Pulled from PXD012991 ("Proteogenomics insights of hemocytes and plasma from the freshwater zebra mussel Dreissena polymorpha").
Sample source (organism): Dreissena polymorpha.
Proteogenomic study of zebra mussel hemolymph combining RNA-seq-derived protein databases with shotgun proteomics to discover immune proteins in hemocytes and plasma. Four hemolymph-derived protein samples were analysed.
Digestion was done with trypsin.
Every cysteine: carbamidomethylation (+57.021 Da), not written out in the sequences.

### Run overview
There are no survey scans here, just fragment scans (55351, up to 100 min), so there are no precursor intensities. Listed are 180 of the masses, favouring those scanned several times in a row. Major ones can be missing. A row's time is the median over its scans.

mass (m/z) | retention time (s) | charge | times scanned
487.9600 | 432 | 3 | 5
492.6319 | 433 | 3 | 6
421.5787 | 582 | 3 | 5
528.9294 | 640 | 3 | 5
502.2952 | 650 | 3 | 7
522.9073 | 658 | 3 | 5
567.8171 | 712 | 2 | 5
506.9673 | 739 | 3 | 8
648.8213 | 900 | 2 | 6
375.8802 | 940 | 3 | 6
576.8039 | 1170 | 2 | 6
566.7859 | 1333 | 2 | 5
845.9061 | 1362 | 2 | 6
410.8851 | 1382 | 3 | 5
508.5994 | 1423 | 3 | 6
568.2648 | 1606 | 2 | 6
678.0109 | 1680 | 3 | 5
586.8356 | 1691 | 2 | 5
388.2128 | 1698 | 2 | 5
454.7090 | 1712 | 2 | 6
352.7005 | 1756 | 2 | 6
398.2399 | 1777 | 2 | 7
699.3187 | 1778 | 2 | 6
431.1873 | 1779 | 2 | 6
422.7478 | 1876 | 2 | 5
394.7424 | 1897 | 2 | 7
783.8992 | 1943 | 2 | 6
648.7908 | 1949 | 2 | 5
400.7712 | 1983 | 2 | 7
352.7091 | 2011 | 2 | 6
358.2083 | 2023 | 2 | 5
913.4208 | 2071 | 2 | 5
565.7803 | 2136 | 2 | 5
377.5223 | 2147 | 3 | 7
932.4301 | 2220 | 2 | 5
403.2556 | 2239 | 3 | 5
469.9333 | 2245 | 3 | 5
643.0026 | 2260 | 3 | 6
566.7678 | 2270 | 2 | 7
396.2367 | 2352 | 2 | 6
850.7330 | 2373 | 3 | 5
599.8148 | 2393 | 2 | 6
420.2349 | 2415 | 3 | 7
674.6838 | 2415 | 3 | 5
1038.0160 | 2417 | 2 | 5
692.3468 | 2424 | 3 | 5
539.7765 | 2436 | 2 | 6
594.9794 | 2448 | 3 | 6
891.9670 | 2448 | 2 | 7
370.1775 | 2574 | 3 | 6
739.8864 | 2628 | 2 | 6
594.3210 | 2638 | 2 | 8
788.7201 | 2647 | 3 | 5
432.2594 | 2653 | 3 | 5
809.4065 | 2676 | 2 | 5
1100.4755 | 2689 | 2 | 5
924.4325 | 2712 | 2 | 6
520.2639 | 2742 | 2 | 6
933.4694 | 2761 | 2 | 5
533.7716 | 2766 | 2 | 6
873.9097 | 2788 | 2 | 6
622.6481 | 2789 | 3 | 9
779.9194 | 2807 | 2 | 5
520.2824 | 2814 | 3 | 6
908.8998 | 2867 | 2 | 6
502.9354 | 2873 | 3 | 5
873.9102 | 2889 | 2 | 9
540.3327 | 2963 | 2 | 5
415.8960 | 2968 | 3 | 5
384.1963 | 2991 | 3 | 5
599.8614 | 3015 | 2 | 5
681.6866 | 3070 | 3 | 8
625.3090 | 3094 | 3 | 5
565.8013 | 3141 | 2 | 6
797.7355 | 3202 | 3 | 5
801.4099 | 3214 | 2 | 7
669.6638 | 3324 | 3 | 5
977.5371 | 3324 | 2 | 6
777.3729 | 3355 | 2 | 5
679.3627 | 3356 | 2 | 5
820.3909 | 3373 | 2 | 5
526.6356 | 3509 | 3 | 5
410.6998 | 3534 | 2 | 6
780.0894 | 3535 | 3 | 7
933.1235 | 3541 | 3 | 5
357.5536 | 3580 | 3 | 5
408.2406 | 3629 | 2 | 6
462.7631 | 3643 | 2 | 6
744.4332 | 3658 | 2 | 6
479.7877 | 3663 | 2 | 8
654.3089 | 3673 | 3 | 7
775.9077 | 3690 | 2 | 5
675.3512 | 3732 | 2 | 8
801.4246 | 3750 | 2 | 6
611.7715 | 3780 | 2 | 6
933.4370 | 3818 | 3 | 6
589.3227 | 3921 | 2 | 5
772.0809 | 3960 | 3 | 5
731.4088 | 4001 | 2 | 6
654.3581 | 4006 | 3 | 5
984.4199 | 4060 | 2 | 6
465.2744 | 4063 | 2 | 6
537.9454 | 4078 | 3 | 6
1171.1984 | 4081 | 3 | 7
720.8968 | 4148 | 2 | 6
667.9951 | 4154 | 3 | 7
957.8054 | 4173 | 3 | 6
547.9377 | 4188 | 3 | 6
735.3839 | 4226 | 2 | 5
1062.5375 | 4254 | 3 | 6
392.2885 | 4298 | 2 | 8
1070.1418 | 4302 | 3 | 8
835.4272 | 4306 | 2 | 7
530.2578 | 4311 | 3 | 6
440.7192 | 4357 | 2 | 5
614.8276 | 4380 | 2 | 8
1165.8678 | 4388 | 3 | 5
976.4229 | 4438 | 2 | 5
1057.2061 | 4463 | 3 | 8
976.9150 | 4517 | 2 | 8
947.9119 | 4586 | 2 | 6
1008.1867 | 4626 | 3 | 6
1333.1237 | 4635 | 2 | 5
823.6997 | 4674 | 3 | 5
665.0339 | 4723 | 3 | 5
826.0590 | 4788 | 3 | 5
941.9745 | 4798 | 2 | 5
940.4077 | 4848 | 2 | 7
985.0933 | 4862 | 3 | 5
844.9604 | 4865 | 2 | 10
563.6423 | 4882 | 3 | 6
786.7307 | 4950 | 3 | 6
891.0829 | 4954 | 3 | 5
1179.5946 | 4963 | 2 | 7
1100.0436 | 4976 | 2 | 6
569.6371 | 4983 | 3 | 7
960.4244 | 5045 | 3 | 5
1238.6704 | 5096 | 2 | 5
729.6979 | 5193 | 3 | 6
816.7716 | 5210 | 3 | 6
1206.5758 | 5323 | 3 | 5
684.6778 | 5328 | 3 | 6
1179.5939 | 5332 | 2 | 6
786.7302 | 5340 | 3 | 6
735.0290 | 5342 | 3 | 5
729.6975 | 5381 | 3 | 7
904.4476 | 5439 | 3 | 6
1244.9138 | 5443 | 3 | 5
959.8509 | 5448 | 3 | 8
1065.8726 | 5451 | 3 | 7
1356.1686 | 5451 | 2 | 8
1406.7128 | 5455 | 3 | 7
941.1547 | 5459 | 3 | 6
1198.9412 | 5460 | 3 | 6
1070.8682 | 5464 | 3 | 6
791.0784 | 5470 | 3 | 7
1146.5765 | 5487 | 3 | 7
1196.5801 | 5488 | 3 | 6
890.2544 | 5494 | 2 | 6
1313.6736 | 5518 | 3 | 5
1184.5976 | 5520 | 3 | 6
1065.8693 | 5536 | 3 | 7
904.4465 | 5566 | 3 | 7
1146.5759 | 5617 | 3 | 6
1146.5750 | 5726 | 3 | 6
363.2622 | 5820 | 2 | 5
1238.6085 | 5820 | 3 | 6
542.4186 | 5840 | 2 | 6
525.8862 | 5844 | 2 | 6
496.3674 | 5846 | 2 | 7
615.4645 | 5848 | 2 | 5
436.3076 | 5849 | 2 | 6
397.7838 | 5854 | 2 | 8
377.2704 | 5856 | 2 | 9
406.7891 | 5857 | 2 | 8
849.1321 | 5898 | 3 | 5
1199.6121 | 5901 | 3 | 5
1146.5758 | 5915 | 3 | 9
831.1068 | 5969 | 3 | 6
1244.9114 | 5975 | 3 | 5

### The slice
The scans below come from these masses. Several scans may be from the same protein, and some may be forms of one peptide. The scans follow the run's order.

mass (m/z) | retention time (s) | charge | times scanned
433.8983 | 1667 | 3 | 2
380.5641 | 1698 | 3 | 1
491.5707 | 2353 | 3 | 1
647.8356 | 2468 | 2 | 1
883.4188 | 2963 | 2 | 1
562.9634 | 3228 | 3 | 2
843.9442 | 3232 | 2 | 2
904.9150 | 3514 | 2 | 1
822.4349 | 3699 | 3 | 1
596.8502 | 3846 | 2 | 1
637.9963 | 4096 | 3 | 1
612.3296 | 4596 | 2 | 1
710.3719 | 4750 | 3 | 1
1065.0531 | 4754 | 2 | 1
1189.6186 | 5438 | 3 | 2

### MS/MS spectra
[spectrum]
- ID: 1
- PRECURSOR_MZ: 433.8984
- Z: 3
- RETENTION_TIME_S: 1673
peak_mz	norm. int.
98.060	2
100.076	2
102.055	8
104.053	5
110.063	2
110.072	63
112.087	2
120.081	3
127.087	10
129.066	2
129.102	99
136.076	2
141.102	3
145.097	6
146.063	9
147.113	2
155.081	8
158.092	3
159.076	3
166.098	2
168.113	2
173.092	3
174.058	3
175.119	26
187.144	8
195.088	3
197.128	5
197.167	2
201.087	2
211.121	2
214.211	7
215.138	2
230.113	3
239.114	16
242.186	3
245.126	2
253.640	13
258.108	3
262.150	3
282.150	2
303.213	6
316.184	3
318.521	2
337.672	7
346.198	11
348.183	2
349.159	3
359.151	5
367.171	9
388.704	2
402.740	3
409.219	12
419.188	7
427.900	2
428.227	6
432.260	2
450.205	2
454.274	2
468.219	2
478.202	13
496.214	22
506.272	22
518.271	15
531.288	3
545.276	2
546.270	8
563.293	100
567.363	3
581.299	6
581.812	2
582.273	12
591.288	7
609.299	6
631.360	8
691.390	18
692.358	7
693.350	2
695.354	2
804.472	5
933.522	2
Candidate: HTGAELKGPFSR
Estimated probability: 0.99
From: Dolichyl-diphosphooligosaccharide--protein glycosyltransferase subunit 1 (DPMN_005286, A0A9D4MRV9)
Fragment matches: {"175.119": "y1", "262.150": "y2", "409.219": "y3", "506.272": "y4", "253.640": "y4^2", "563.293": "y5", "282.150": "y5^2", "691.390": "y6", "346.198": "y6^2", "804.472": "y7", "402.740": "y7^2", "933.522": "y8", "531.288": "y10^2", "581.812": "y11^2", "239.114": "b2", "367.171": "b4", "496.214": "b5", "609.299": "b6", "158.092": "y1-NH3", "245.126": "y2-NH3", "546.270": "y5-NH3", "349.159": "b4-H2O", "478.202": "b5-H2O", "591.288": "b6-H2O", "388.704": "b8-H2O^2", "211.121": "a2", "468.219": "a5", "581.299": "a6", "428.227": "precursor-NH3^3", "127.087": "GP-CO internal", "129.066": "GA internal", "155.081": "GP internal", "159.076": "TG internal", "173.092": "AE-CO internal", "201.087": "AE internal", "230.113": "TGA internal", "242.186": "LK internal", "258.108": "GAE internal", "102.055": "imm(E)", "110.072": "imm(H)", "112.087": "imm(R-NH3)", "120.081": "imm(F)"}

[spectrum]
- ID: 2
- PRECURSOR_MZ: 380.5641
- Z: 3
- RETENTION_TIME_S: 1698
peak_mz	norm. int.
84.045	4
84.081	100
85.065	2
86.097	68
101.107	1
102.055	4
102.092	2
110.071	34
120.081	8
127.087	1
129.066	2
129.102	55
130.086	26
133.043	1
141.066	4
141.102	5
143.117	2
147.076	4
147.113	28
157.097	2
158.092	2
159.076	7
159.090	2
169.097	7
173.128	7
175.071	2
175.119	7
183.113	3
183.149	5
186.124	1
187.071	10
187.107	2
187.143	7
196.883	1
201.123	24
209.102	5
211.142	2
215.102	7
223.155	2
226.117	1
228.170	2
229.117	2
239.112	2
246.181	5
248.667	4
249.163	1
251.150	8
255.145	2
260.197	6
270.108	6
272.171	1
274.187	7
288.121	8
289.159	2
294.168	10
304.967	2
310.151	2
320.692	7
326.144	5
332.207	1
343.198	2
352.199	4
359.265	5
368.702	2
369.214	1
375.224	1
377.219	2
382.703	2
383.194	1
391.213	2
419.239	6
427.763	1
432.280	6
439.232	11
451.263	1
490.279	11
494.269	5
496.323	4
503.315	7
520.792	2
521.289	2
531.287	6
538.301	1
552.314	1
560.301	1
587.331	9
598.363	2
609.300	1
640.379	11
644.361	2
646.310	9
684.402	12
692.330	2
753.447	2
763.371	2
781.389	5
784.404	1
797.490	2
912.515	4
Candidate: KVDISTHLVK
Estimated probability: 0.99
From: Dolichyl-diphosphooligosaccharide--protein glycosyltransferase subunit 1 (DPMN_005286, A0A9D4MRV9)
Fragment matches: {"147.113": "y1", "246.181": "y2", "359.265": "y3", "496.323": "y4", "248.667": "y4^2", "684.402": "y6", "797.490": "y7", "912.515": "y8", "228.170": "b2", "343.198": "b3", "644.361": "b6", "391.213": "b7^2", "129.102": "y1-H2O", "130.086": "y1-NH3", "211.142": "b2-NH3", "382.703": "b7-NH3^2", "101.107": "a1", "326.144": "STH internal", "352.199": "THL internal", "439.232": "ISTH internal", "451.263": "THLV internal", "84.081": "imm(K-NH3)", "86.097": "imm(L/I)", "110.071": "imm(H)"}

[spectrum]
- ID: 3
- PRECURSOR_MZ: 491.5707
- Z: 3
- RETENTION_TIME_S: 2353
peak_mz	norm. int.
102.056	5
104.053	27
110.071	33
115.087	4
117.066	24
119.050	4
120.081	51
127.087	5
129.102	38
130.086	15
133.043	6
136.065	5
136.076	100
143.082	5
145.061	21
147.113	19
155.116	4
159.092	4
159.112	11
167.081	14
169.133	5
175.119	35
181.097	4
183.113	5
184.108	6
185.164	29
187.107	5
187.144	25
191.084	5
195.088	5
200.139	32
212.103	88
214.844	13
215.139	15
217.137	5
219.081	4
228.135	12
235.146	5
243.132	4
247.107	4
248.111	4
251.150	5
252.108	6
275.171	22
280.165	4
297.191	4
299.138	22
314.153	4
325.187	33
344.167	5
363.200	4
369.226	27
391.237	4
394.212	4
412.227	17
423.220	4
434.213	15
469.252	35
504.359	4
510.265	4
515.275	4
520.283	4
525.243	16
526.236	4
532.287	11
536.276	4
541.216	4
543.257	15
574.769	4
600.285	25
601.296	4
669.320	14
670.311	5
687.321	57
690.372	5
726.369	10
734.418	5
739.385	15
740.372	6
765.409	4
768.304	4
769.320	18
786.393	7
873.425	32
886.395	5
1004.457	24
Candidate: GSPNIMSVSMGHGAK
Estimated probability: 0.99
From: Peptidase M20 dimerisation domain-containing protein (DPMN_000796, A0A9D4RS62)
Fragment matches: {"147.113": "y1", "275.171": "y3", "412.227": "y4", "469.252": "y5", "344.167": "y7^2", "145.061": "b2", "600.285": "b6", "687.321": "b7", "786.393": "b8", "873.425": "b9", "1004.457": "b10", "129.102": "y1-H2O", "130.086": "y1-NH3", "200.139": "y2-H2O", "669.320": "y7-H2O", "117.066": "a2", "252.108": "GHG internal", "299.138": "SPN internal", "325.187": "PNI internal", "543.257": "PNIMS internal", "104.053": "imm(M)", "110.071": "imm(H)"}
Likely interfering peptide: YYVYCGHYPPR (3+, m/z 492.22): y1 175.119, y3 369.226, y4 532.287, y6 726.369, y7 886.395

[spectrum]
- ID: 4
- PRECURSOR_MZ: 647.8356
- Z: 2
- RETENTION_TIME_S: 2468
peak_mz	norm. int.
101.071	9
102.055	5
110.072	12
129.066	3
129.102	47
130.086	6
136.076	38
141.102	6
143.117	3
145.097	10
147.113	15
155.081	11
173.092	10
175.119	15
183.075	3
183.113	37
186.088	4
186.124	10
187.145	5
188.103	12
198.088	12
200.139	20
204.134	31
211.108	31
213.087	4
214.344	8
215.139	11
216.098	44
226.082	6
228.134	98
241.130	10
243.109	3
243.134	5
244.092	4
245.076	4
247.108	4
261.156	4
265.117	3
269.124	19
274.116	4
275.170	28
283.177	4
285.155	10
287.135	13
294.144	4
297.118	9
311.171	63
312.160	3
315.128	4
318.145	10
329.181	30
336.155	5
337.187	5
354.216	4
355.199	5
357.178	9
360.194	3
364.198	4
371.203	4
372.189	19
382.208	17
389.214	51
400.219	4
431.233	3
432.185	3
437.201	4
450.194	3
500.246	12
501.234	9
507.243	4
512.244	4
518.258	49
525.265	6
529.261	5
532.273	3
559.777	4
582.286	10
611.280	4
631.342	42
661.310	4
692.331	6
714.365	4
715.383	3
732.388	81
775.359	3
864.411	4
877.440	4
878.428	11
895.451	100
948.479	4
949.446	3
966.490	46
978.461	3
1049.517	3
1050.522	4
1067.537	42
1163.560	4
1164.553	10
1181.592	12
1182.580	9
Candidate: INTAYTLENAGK
Estimated probability: 0.99
From: Dolichyl-diphosphooligosaccharide--protein glycosyltransferase subunit 1 (DPMN_005286, A0A9D4MRV9)
Fragment matches: {"147.113": "y1", "204.134": "y2", "275.170": "y3", "389.214": "y4", "518.258": "y5", "631.342": "y6", "732.388": "y7", "895.451": "y8", "966.490": "y9", "1067.537": "y10", "228.134": "b2", "329.181": "b3", "400.219": "b4", "129.102": "y1-H2O", "130.086": "y1-NH3", "186.124": "y2-H2O", "371.203": "y4-H2O", "372.189": "y4-NH3", "500.246": "y5-H2O", "501.234": "y5-NH3", "877.440": "y8-H2O", "878.428": "y8-NH3", "948.479": "y9-H2O", "1049.517": "y10-H2O", "525.265": "y10-H2O^2", "1163.560": "y11-H2O", "1164.553": "y11-NH3", "582.286": "y11-H2O^2", "211.108": "b2-NH3", "311.171": "b3-H2O", "382.208": "b4-H2O", "200.139": "a2", "101.071": "AG-CO internal", "129.066": "AG internal", "145.097": "TA-CO internal", "155.081": "TA-H2O internal", "173.092": "TA internal", "186.088": "NA internal", "187.145": "TL-CO internal", "188.103": "NT-CO internal", "198.088": "NT-H2O internal", "215.139": "TL internal", "216.098": "NT internal", "226.082": "EN-H2O internal", "243.109": "NAG internal", "243.134": "LE internal", "244.092": "EN internal", "247.108": "YT-H2O internal", "265.117": "YT internal", "269.124": "NTA-H2O internal", "287.135": "NTA internal", "297.118": "ENA-H2O internal", "315.128": "ENA internal", "318.145": "TAY-H2O internal", "336.155": "TAY internal", "357.178": "LEN internal", "437.201": "TAYT internal", "507.243": "YTLE internal", "102.055": "imm(E)", "136.076": "imm(Y)", "1050.522": "y10-H2O isotope"}

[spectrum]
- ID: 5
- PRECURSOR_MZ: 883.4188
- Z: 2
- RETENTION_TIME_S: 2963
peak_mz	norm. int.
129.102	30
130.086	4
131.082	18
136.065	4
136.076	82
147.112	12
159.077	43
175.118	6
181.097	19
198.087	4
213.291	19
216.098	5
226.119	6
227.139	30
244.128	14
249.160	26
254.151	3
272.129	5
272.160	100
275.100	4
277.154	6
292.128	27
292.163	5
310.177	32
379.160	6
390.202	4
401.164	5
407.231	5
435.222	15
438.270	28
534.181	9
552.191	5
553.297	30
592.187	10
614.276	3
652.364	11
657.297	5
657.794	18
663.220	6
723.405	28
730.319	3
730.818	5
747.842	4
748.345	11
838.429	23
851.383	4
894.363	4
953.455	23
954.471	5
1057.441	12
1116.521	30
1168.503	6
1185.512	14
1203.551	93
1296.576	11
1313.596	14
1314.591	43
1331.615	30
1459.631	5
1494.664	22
Candidate: SALYQSYDDAVDKYK
Estimated probability: 0.99
From: Dolichyl-diphosphooligosaccharide--protein glycosyltransferase subunit 1 (DPMN_005286, A0A9D4MRV9)
Fragment matches: {"147.112": "y1", "310.177": "y2", "438.270": "y3", "553.297": "y4", "652.364": "y5", "723.405": "y6", "838.429": "y7", "953.455": "y8", "1116.521": "y9", "1203.551": "y10", "1331.615": "y11", "1494.664": "y12", "747.842": "y12^2", "159.077": "b2", "272.160": "b3", "435.222": "b4", "129.102": "y1-H2O", "130.086": "y1-NH3", "292.163": "y2-H2O", "1313.596": "y11-H2O", "1314.591": "y11-NH3", "657.297": "y11-H2O^2", "657.794": "y11-NH3^2", "254.151": "b3-H2O", "131.082": "a2", "407.231": "a4", "198.087": "QS-H2O internal", "216.098": "QS internal", "244.128": "DK internal", "249.160": "LY-CO internal", "277.154": "LY internal", "292.128": "YQ internal", "379.160": "YQS internal", "401.164": "DDAV internal", "136.076": "imm(Y)"}

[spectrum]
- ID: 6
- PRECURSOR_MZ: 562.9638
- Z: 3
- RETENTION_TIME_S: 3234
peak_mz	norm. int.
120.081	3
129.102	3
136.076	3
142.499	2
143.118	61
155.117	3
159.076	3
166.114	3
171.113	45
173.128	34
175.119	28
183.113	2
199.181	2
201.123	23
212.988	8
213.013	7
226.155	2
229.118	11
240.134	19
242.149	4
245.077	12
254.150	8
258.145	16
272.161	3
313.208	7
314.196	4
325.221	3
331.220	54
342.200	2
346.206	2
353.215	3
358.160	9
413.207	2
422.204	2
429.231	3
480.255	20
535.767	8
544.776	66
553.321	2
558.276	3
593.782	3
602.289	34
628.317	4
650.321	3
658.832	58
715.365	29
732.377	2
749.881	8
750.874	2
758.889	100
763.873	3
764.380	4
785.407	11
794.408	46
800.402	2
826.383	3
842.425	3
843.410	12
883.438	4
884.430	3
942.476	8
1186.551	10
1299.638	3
Candidate: VASLLDEVQSAQDRR
Estimated probability: 0.99
From: Dolichyl-diphosphooligosaccharide--protein glycosyltransferase subunit 1 (DPMN_005286, A0A9D4MRV9)
Fragment matches: {"175.119": "y1", "331.220": "y2", "166.114": "y2^2", "732.377": "y6", "480.255": "y8^2", "544.776": "y9^2", "602.289": "y10^2", "658.832": "y11^2", "758.889": "y13^2", "794.408": "y14^2", "171.113": "b2", "258.145": "b3", "313.208": "y2-H2O", "314.196": "y2-NH3", "628.317": "y5-NH3", "842.425": "y7-H2O", "843.410": "y7-NH3", "422.204": "y7-NH3^2", "942.476": "y8-NH3", "535.767": "y9-H2O^2", "1186.551": "y10-NH3", "593.782": "y10-NH3^2", "1299.638": "y11-NH3", "650.321": "y11-NH3^2", "749.881": "y13-H2O^2", "785.407": "y14-H2O^2", "240.134": "b3-H2O", "353.215": "b4-H2O", "143.118": "a2", "159.076": "AS internal", "173.128": "SL-CO internal", "183.113": "SL-H2O internal", "201.123": "SL internal", "229.118": "LD internal", "245.077": "DE internal", "254.150": "ASL-H2O internal", "272.161": "ASL internal", "342.200": "LLD internal", "358.160": "LDE internal"}

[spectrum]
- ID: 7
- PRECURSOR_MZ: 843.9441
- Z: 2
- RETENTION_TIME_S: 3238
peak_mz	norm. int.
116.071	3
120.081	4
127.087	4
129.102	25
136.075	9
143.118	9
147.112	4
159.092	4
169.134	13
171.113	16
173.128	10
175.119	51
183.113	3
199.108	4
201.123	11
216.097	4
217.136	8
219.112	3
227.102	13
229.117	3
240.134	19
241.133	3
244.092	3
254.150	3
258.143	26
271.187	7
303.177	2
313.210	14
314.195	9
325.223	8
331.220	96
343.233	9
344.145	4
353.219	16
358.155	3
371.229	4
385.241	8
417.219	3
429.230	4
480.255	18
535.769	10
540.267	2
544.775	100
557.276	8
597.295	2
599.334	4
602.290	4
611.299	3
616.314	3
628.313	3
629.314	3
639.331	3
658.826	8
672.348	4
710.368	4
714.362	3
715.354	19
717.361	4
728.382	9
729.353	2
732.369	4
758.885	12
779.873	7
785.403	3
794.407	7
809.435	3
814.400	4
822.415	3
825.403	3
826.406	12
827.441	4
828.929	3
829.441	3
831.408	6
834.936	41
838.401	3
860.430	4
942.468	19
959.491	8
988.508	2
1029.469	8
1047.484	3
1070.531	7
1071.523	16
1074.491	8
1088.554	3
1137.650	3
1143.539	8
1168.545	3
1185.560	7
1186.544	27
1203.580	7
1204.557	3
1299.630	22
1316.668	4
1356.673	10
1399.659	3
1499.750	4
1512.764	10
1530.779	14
The same neutral mass as scan 6, at another charge and at about the same time. Shared peaks include that scan's y2, y6, y8^2, y9^2, y10^2, y11^2, y13^2 and y14^2.
Candidate: VASLLDEVQSAQDRR
Estimated probability: 0.99
From: Dolichyl-diphosphooligosaccharide--protein glycosyltransferase subunit 1 (DPMN_005286, A0A9D4MRV9)
Fragment matches: {"175.119": "y1", "331.220": "y2", "732.369": "y6", "860.430": "y7", "959.491": "y8", "480.255": "y8^2", "1088.554": "y9", "544.775": "y9^2", "1203.580": "y10", "602.290": "y10^2", "1316.668": "y11", "658.826": "y11^2", "758.885": "y13^2", "794.407": "y14^2", "171.113": "b2", "258.143": "b3", "371.229": "b4", "599.334": "b6", "728.382": "b7", "827.441": "b8", "1356.673": "b13", "1512.764": "b14", "313.210": "y2-H2O", "314.195": "y2-NH3", "557.276": "y4-NH3", "628.313": "y5-NH3", "714.362": "y6-H2O", "715.354": "y6-NH3", "942.468": "y8-NH3", "1070.531": "y9-H2O", "1071.523": "y9-NH3", "535.769": "y9-H2O^2", "1185.560": "y10-H2O", "1186.544": "y10-NH3", "1299.630": "y11-NH3", "1499.750": "y13-NH3", "785.403": "y14-H2O^2", "240.134": "b3-H2O", "353.219": "b4-H2O", "710.368": "b7-H2O", "809.435": "b8-H2O", "143.118": "a2", "343.233": "a4", "834.936": "precursor-H2O^2", "173.128": "SL-CO internal", "183.113": "SL-H2O internal", "201.123": "SL internal", "216.097": "QS internal", "229.117": "LD internal", "244.092": "QD internal", "344.145": "DEV internal", "385.241": "ASLL internal"}

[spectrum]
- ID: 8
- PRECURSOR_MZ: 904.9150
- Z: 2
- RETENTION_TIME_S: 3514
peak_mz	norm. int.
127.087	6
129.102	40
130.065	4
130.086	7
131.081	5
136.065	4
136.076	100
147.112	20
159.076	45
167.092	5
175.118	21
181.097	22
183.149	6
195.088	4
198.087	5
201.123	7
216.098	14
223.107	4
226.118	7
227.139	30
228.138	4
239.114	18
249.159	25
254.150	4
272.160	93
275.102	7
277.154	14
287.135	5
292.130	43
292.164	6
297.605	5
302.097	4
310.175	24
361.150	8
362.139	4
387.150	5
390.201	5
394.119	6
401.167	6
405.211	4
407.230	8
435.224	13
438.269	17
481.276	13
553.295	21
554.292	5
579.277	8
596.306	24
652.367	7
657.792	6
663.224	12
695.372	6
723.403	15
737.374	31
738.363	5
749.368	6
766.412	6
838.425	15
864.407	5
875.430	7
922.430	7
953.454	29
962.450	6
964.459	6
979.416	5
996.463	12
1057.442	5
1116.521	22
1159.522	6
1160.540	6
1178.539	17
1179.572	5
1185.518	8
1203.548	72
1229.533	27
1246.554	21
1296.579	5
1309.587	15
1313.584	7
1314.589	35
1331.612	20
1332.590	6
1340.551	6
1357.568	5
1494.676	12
Candidate: unknown

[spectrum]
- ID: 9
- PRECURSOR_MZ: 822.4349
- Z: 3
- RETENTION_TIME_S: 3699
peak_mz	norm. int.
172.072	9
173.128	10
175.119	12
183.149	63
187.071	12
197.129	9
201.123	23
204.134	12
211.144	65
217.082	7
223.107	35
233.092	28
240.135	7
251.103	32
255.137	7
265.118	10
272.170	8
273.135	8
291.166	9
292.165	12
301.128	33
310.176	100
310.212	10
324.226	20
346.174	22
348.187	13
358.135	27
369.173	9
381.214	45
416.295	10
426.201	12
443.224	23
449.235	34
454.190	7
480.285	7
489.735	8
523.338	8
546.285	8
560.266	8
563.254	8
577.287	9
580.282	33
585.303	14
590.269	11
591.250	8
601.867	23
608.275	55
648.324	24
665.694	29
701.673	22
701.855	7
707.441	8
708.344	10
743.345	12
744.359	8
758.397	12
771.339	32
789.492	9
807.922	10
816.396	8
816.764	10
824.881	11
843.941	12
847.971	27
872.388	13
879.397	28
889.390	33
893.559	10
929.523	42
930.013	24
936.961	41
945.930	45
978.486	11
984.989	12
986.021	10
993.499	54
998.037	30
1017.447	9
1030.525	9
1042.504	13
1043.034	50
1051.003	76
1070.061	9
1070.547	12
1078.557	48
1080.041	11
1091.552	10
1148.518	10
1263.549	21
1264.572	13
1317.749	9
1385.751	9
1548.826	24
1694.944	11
Candidate: GENGLHYTYLDTVGRPVIVAYK
Estimated probability: 0.99
From: Dolichyl-diphosphooligosaccharide--protein glycosyltransferase subunit 1 (DPMN_005286, A0A9D4MRV9)
Fragment matches: {"310.176": "y2", "381.214": "y3", "480.285": "y4", "789.492": "y7", "601.867": "y11^2", "1317.749": "y12", "1694.944": "y15", "847.971": "y15^2", "998.037": "y17^2", "187.071": "b2", "358.135": "b4", "608.275": "b6", "771.339": "b7", "872.388": "b8", "1148.518": "b10", "1263.549": "b11", "936.961": "b17^2", "993.499": "b18^2", "1043.034": "b19^2", "1078.557": "b20^2", "292.165": "y2-H2O", "454.190": "b5-NH3", "590.269": "b6-H2O", "591.250": "b6-NH3", "1017.447": "b9-H2O", "984.989": "b18-NH3^2", "580.282": "a6", "743.345": "a7", "816.764": "precursor-NH3^3", "310.212": "PVI internal"}

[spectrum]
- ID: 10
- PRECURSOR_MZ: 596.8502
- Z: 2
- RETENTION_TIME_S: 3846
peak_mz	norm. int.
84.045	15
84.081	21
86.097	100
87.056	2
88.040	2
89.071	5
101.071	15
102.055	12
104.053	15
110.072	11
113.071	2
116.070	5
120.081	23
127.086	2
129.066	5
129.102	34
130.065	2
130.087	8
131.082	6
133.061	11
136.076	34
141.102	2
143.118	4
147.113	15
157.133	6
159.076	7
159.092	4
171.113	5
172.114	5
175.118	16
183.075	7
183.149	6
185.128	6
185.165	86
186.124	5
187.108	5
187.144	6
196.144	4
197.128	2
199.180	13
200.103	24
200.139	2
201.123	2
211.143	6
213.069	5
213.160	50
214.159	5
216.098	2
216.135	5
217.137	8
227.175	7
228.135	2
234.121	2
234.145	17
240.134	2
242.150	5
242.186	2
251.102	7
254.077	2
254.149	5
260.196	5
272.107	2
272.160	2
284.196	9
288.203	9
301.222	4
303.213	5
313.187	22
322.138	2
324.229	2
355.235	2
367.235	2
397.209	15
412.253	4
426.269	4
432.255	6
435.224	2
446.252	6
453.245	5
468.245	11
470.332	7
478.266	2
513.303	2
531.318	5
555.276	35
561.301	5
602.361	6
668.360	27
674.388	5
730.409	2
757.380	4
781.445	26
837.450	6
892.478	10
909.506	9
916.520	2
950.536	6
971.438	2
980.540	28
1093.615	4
Candidate: VLAQLISAYSK
Estimated probability: 0.99
From: Uncharacterized protein (DPMN_163157, A0A9D4IU62)
Fragment matches: {"147.113": "y1", "234.145": "y2", "397.209": "y3", "468.245": "y4", "555.276": "y5", "668.360": "y6", "781.445": "y7", "909.506": "y8", "980.540": "y9", "1093.615": "y10", "213.160": "b2", "284.196": "b3", "412.253": "b4", "129.102": "y1-H2O", "130.087": "y1-NH3", "216.135": "y2-H2O", "892.478": "y8-NH3", "446.252": "y8-H2O^2", "185.165": "a2", "131.082": "SA-CO internal", "157.133": "LA-CO internal", "159.076": "SA internal", "185.128": "LA internal", "199.180": "LI-CO internal", "200.103": "AQ internal", "201.123": "IS internal", "227.175": "LI internal", "242.150": "QL internal", "251.102": "YS internal", "254.149": "ISA-H2O internal", "272.160": "ISA internal", "313.187": "LAQ internal", "322.138": "SAY internal", "355.235": "QLI internal", "426.269": "LAQL internal", "435.224": "ISAY internal", "84.045": "imm(Q-NH3)", "84.081": "imm(K-NH3)", "86.097": "imm(L/I)", "101.071": "imm(Q)", "136.076": "imm(Y)"}

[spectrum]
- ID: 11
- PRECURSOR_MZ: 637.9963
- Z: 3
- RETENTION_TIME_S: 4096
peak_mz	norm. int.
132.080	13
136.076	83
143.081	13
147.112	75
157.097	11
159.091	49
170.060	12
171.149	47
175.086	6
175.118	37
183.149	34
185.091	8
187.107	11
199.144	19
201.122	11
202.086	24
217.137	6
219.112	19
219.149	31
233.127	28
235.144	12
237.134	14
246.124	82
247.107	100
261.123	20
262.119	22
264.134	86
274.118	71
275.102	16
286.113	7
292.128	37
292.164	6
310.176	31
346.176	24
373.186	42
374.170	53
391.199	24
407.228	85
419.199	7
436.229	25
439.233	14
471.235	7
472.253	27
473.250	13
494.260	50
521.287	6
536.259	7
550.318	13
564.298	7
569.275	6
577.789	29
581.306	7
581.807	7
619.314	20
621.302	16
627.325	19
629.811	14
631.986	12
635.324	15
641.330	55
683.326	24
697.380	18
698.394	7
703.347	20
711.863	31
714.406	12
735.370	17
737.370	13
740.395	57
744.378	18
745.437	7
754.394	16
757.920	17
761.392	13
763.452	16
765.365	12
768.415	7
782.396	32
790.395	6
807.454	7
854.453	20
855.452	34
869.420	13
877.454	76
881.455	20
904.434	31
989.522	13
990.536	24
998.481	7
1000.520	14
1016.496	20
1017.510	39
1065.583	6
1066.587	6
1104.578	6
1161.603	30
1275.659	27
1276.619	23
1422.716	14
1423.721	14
Candidate: QYVVFNGNLHVFSPYK
Estimated probability: 0.99
From: Dolichyl-diphosphooligosaccharide--protein glycosyltransferase subunit 1 (DPMN_005286, A0A9D4MRV9)
Fragment matches: {"147.112": "y1", "310.176": "y2", "407.228": "y3", "494.260": "y4", "641.330": "y5", "740.395": "y6", "877.454": "y7", "439.233": "y7^2", "990.536": "y8", "1104.578": "y9", "1161.603": "y10", "581.306": "y10^2", "1275.659": "y11", "1422.716": "y12", "711.863": "y12^2", "761.392": "y13^2", "292.128": "b2", "391.199": "b3", "292.164": "y2-H2O", "629.811": "y11-NH3^2", "703.347": "y12-NH3^2", "274.118": "b2-H2O", "275.102": "b2-NH3", "373.186": "b3-H2O", "374.170": "b3-NH3", "472.253": "b4-H2O", "790.395": "b7-H2O", "904.434": "b8-H2O", "1017.510": "b9-H2O", "577.789": "b10-H2O^2", "627.325": "b11-H2O^2", "744.378": "b13-H2O^2", "264.134": "a2", "631.986": "precursor-H2O^3", "157.097": "SP-CO internal", "171.149": "VV-CO internal", "185.091": "SP internal", "199.144": "VV internal", "233.127": "PY-CO internal", "237.134": "HV internal", "261.123": "PY internal", "262.119": "FN internal", "286.113": "NGN internal", "471.235": "HVFS internal", "136.076": "imm(Y)", "581.807": "y10^2 isotope", "1423.721": "y12 isotope"}

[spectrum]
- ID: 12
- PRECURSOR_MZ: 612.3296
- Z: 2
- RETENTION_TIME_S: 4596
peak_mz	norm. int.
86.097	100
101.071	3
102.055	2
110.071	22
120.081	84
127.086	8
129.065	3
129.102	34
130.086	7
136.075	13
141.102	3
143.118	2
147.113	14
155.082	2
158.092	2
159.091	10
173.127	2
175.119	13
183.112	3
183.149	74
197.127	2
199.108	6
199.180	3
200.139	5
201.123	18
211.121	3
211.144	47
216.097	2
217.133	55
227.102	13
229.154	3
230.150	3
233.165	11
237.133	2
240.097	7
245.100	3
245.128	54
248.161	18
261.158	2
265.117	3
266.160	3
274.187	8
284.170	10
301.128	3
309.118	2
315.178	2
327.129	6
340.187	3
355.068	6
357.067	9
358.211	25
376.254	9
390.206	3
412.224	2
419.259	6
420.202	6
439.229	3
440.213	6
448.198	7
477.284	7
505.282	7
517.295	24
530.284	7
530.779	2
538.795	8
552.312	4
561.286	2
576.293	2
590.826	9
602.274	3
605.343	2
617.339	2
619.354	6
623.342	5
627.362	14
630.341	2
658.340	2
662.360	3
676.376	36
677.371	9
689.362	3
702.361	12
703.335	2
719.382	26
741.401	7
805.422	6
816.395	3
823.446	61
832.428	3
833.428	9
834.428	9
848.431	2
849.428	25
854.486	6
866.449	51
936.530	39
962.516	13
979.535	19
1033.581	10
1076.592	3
Candidate: FPLFGGWK[Carbamyl]TK
Estimated probability: 0.90
From: Dolichyl-diphosphooligosaccharide--protein glycosyltransferase subunit 1 (DPMN_005286, A0A9D4MRV9)
Fragment matches: {"147.113": "y1", "248.161": "y2", "419.259": "y3", "605.343": "y4", "662.360": "y5", "719.382": "y6", "866.449": "y7", "979.535": "y8", "1076.592": "y9", "538.795": "y9^2", "245.128": "b2", "358.211": "b3", "505.282": "b4", "129.102": "y1-H2O", "130.086": "y1-NH3", "230.150": "y2-H2O", "702.361": "y6-NH3", "848.431": "y7-H2O", "849.428": "y7-NH3", "962.516": "y8-NH3", "530.284": "b9-H2O^2", "217.133": "a2", "477.284": "a4", "183.149": "PL-CO internal", "211.144": "PL internal", "233.165": "LF-CO internal", "261.158": "LF internal", "301.128": "GGW internal", "448.198": "FGGW internal", "86.097": "imm(L/I)", "120.081": "imm(F)", "159.091": "imm(W)"}

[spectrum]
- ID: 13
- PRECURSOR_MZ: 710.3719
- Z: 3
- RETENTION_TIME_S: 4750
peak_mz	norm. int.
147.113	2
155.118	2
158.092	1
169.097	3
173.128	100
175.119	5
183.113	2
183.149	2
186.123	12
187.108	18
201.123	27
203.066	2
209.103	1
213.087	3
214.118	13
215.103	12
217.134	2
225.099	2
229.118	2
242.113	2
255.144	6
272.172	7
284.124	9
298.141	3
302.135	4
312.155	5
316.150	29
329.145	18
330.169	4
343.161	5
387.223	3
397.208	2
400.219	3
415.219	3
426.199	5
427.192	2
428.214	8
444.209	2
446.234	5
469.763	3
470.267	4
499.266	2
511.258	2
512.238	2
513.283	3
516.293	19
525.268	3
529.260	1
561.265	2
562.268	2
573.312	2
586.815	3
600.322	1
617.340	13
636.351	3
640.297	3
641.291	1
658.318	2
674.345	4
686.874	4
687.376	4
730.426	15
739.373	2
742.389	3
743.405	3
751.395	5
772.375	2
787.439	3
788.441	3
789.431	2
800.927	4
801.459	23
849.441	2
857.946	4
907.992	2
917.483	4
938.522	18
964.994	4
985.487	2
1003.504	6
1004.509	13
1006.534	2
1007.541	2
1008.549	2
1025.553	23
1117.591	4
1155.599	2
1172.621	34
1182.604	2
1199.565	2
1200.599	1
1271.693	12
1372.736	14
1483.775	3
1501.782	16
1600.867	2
Candidate: TVDVNVETVFSHALTPFPR
Estimated probability: 0.99
From: Dolichyl-diphosphooligosaccharide--protein glycosyltransferase subunit 1 (DPMN_005286, A0A9D4MRV9)
Fragment matches: {"175.119": "y1", "272.172": "y2", "516.293": "y4", "617.340": "y5", "730.426": "y6", "801.459": "y7", "938.522": "y8", "469.763": "y8^2", "1025.553": "y9", "513.283": "y9^2", "1172.621": "y10", "586.815": "y10^2", "1271.693": "y11", "636.351": "y11^2", "1372.736": "y12", "686.874": "y12^2", "1501.782": "y13", "751.395": "y13^2", "800.927": "y14^2", "857.946": "y15^2", "964.994": "y17^2", "201.123": "b2", "316.150": "b3", "415.219": "b4", "529.260": "b5", "158.092": "y1-NH3", "255.144": "y2-NH3", "499.266": "y4-NH3", "1007.541": "y9-H2O", "1155.599": "y10-NH3", "1483.775": "y13-H2O", "742.389": "y13-H2O^2", "849.441": "y15-NH3^2", "183.113": "b2-H2O", "298.141": "b3-H2O", "397.208": "b4-H2O", "512.238": "b5-NH3", "173.128": "a2", "387.223": "a4", "186.123": "VN-CO internal", "187.108": "VD-CO internal", "209.103": "HA internal", "214.118": "VN internal", "215.103": "VD internal", "225.099": "SH internal", "229.118": "VE internal", "312.155": "VET-H2O internal", "329.145": "DVN internal", "330.169": "VET internal", "343.161": "NVE internal", "428.214": "VDVN internal", "444.209": "NVET internal", "470.267": "y8^2 isotope", "687.376": "y12^2 isotope", "1008.549": "y9-H2O isotope"}
Likely interfering peptide: DSVISEIIDSSPR (2+, m/z 709.36): b2 203.066, b3 302.135, y4 446.234, y5 561.265, y6 674.345, y9 1003.504

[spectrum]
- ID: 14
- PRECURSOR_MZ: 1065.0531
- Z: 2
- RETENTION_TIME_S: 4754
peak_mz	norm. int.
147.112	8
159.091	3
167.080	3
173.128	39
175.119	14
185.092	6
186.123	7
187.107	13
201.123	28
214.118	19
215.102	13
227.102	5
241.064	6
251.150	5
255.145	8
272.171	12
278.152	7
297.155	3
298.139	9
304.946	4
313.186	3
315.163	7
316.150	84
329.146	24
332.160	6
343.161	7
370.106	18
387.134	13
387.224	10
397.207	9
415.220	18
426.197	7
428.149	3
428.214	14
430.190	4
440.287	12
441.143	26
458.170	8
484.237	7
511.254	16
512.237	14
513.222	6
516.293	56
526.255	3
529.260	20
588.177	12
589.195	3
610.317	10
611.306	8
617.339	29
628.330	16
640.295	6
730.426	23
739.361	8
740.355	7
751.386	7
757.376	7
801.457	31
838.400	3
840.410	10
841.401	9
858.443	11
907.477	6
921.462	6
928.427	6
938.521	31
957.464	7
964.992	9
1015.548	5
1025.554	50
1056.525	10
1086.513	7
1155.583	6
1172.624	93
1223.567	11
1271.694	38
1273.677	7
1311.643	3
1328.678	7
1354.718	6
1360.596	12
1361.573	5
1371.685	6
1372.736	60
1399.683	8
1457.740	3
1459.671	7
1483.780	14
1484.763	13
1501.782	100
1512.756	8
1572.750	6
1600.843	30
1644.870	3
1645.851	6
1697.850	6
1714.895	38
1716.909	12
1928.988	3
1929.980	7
The same neutral mass as scan 13, at another charge and at about the same time. The peaks in common include scan 13's y8, y9, y10, y11, y12, y13, y13^2 and y17^2.
Candidate: TVDVNVETVFSHALTPFPR
Estimated probability: 0.99
From: Dolichyl-diphosphooligosaccharide--protein glycosyltransferase subunit 1 (DPMN_005286, A0A9D4MRV9)
Fragment matches: {"175.119": "y1", "272.171": "y2", "516.293": "y4", "617.339": "y5", "730.426": "y6", "801.457": "y7", "938.521": "y8", "1025.554": "y9", "1172.624": "y10", "1271.694": "y11", "1372.736": "y12", "1501.782": "y13", "751.386": "y13^2", "1600.843": "y14", "1714.895": "y15", "907.477": "y16^2", "1928.988": "y17", "964.992": "y17^2", "201.123": "b2", "316.150": "b3", "415.220": "b4", "529.260": "b5", "628.330": "b6", "757.376": "b7", "1399.683": "b13", "1512.756": "b14", "255.145": "y2-NH3", "1155.583": "y10-NH3", "1354.718": "y12-H2O", "1483.780": "y13-H2O", "1484.763": "y13-NH3", "1697.850": "y15-NH3", "298.139": "b3-H2O", "397.207": "b4-H2O", "511.254": "b5-H2O", "512.237": "b5-NH3", "610.317": "b6-H2O", "611.306": "b6-NH3", "739.361": "b7-H2O", "740.355": "b7-NH3", "840.410": "b8-H2O", "841.401": "b8-NH3", "173.128": "a2", "387.224": "a4", "1371.685": "a13", "186.123": "VN-CO internal", "187.107": "VD-CO internal", "214.118": "VN internal", "215.102": "VD internal", "313.186": "VNV internal", "329.146": "DVN internal", "343.161": "NVE internal", "428.214": "VDVN internal", "1929.980": "y17 isotope"}

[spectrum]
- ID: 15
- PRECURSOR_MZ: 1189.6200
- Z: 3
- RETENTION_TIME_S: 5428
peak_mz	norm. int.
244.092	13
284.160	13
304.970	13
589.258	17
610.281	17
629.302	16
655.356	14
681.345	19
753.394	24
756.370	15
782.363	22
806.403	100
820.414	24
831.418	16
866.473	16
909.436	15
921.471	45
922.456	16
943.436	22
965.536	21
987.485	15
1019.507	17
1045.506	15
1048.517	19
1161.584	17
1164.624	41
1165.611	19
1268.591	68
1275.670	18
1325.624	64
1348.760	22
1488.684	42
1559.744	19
Candidate: ILIPGITDTVAPLTEEETLAYGPIDFDMEVFR at M+1
Estimated probability: 0.60
From: Peptidase M20 dimerisation domain-containing protein (DPMN_000796, A0A9D4RS62), if the peptide is right
Fragment matches: {"681.345": "y5", "943.436": "y7", "1268.591": "y10", "1325.624": "y11", "1488.684": "y12", "1559.744": "y13"}

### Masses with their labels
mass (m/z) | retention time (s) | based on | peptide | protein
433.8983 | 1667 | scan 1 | HTGAELKGPFSR | Dolichyl-diphosphooligosaccharide--protein glycosyltransferase subunit 1 (A0A9D4MRV9)
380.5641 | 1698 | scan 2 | KVDISTHLVK | Dolichyl-diphosphooligosaccharide--protein glycosyltransferase subunit 1 (A0A9D4MRV9)
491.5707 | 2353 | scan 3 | GSPNIMSVSMGHGAK | Peptidase M20 dimerisation domain-containing protein (A0A9D4RS62)
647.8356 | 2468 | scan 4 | INTAYTLENAGK | Dolichyl-diphosphooligosaccharide--protein glycosyltransferase subunit 1 (A0A9D4MRV9)
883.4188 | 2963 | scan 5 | SALYQSYDDAVDKYK | Dolichyl-diphosphooligosaccharide--protein glycosyltransferase subunit 1 (A0A9D4MRV9)
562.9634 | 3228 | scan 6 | VASLLDEVQSAQDRR | Dolichyl-diphosphooligosaccharide--protein glycosyltransferase subunit 1 (A0A9D4MRV9)
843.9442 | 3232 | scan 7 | VASLLDEVQSAQDRR | Dolichyl-diphosphooligosaccharide--protein glycosyltransferase subunit 1 (A0A9D4MRV9)
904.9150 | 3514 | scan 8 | unknown | -
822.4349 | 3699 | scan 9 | GENGLHYTYLDTVGRPVIVAYK | Dolichyl-diphosphooligosaccharide--protein glycosyltransferase subunit 1 (A0A9D4MRV9)
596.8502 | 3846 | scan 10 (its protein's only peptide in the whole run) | VLAQLISAYSK | Uncharacterized protein (A0A9D4IU62) (rests on one peptide)
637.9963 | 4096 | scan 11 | QYVVFNGNLHVFSPYK | Dolichyl-diphosphooligosaccharide--protein glycosyltransferase subunit 1 (A0A9D4MRV9)
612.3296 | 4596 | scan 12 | FPLFGGWK[Carbamyl]TK | Dolichyl-diphosphooligosaccharide--protein glycosyltransferase subunit 1 (A0A9D4MRV9)
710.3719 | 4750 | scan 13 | TVDVNVETVFSHALTPFPR | Dolichyl-diphosphooligosaccharide--protein glycosyltransferase subunit 1 (A0A9D4MRV9)
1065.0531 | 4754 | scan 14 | TVDVNVETVFSHALTPFPR | Dolichyl-diphosphooligosaccharide--protein glycosyltransferase subunit 1 (A0A9D4MRV9)
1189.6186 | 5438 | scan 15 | ILIPGITDTVAPLTEEETLAYGPIDFDMEVFR at M+1 (uncertain) | Peptidase M20 dimerisation domain-containing protein (A0A9D4RS62), if the peptide is right

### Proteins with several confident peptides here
- Scans 1, 2, 4, 5, 6, 7, 9, 11, 12, 13 and 14: 9 peptides of Dolichyl-diphosphooligosaccharide--protein glycosyltransferase subunit 1 (DPMN_005286, A0A9D4MRV9). These scans cover residues 39-60, 125-143, 151-166, 251-262, 318-327, 390-411 and 473-502 of its 606 residues.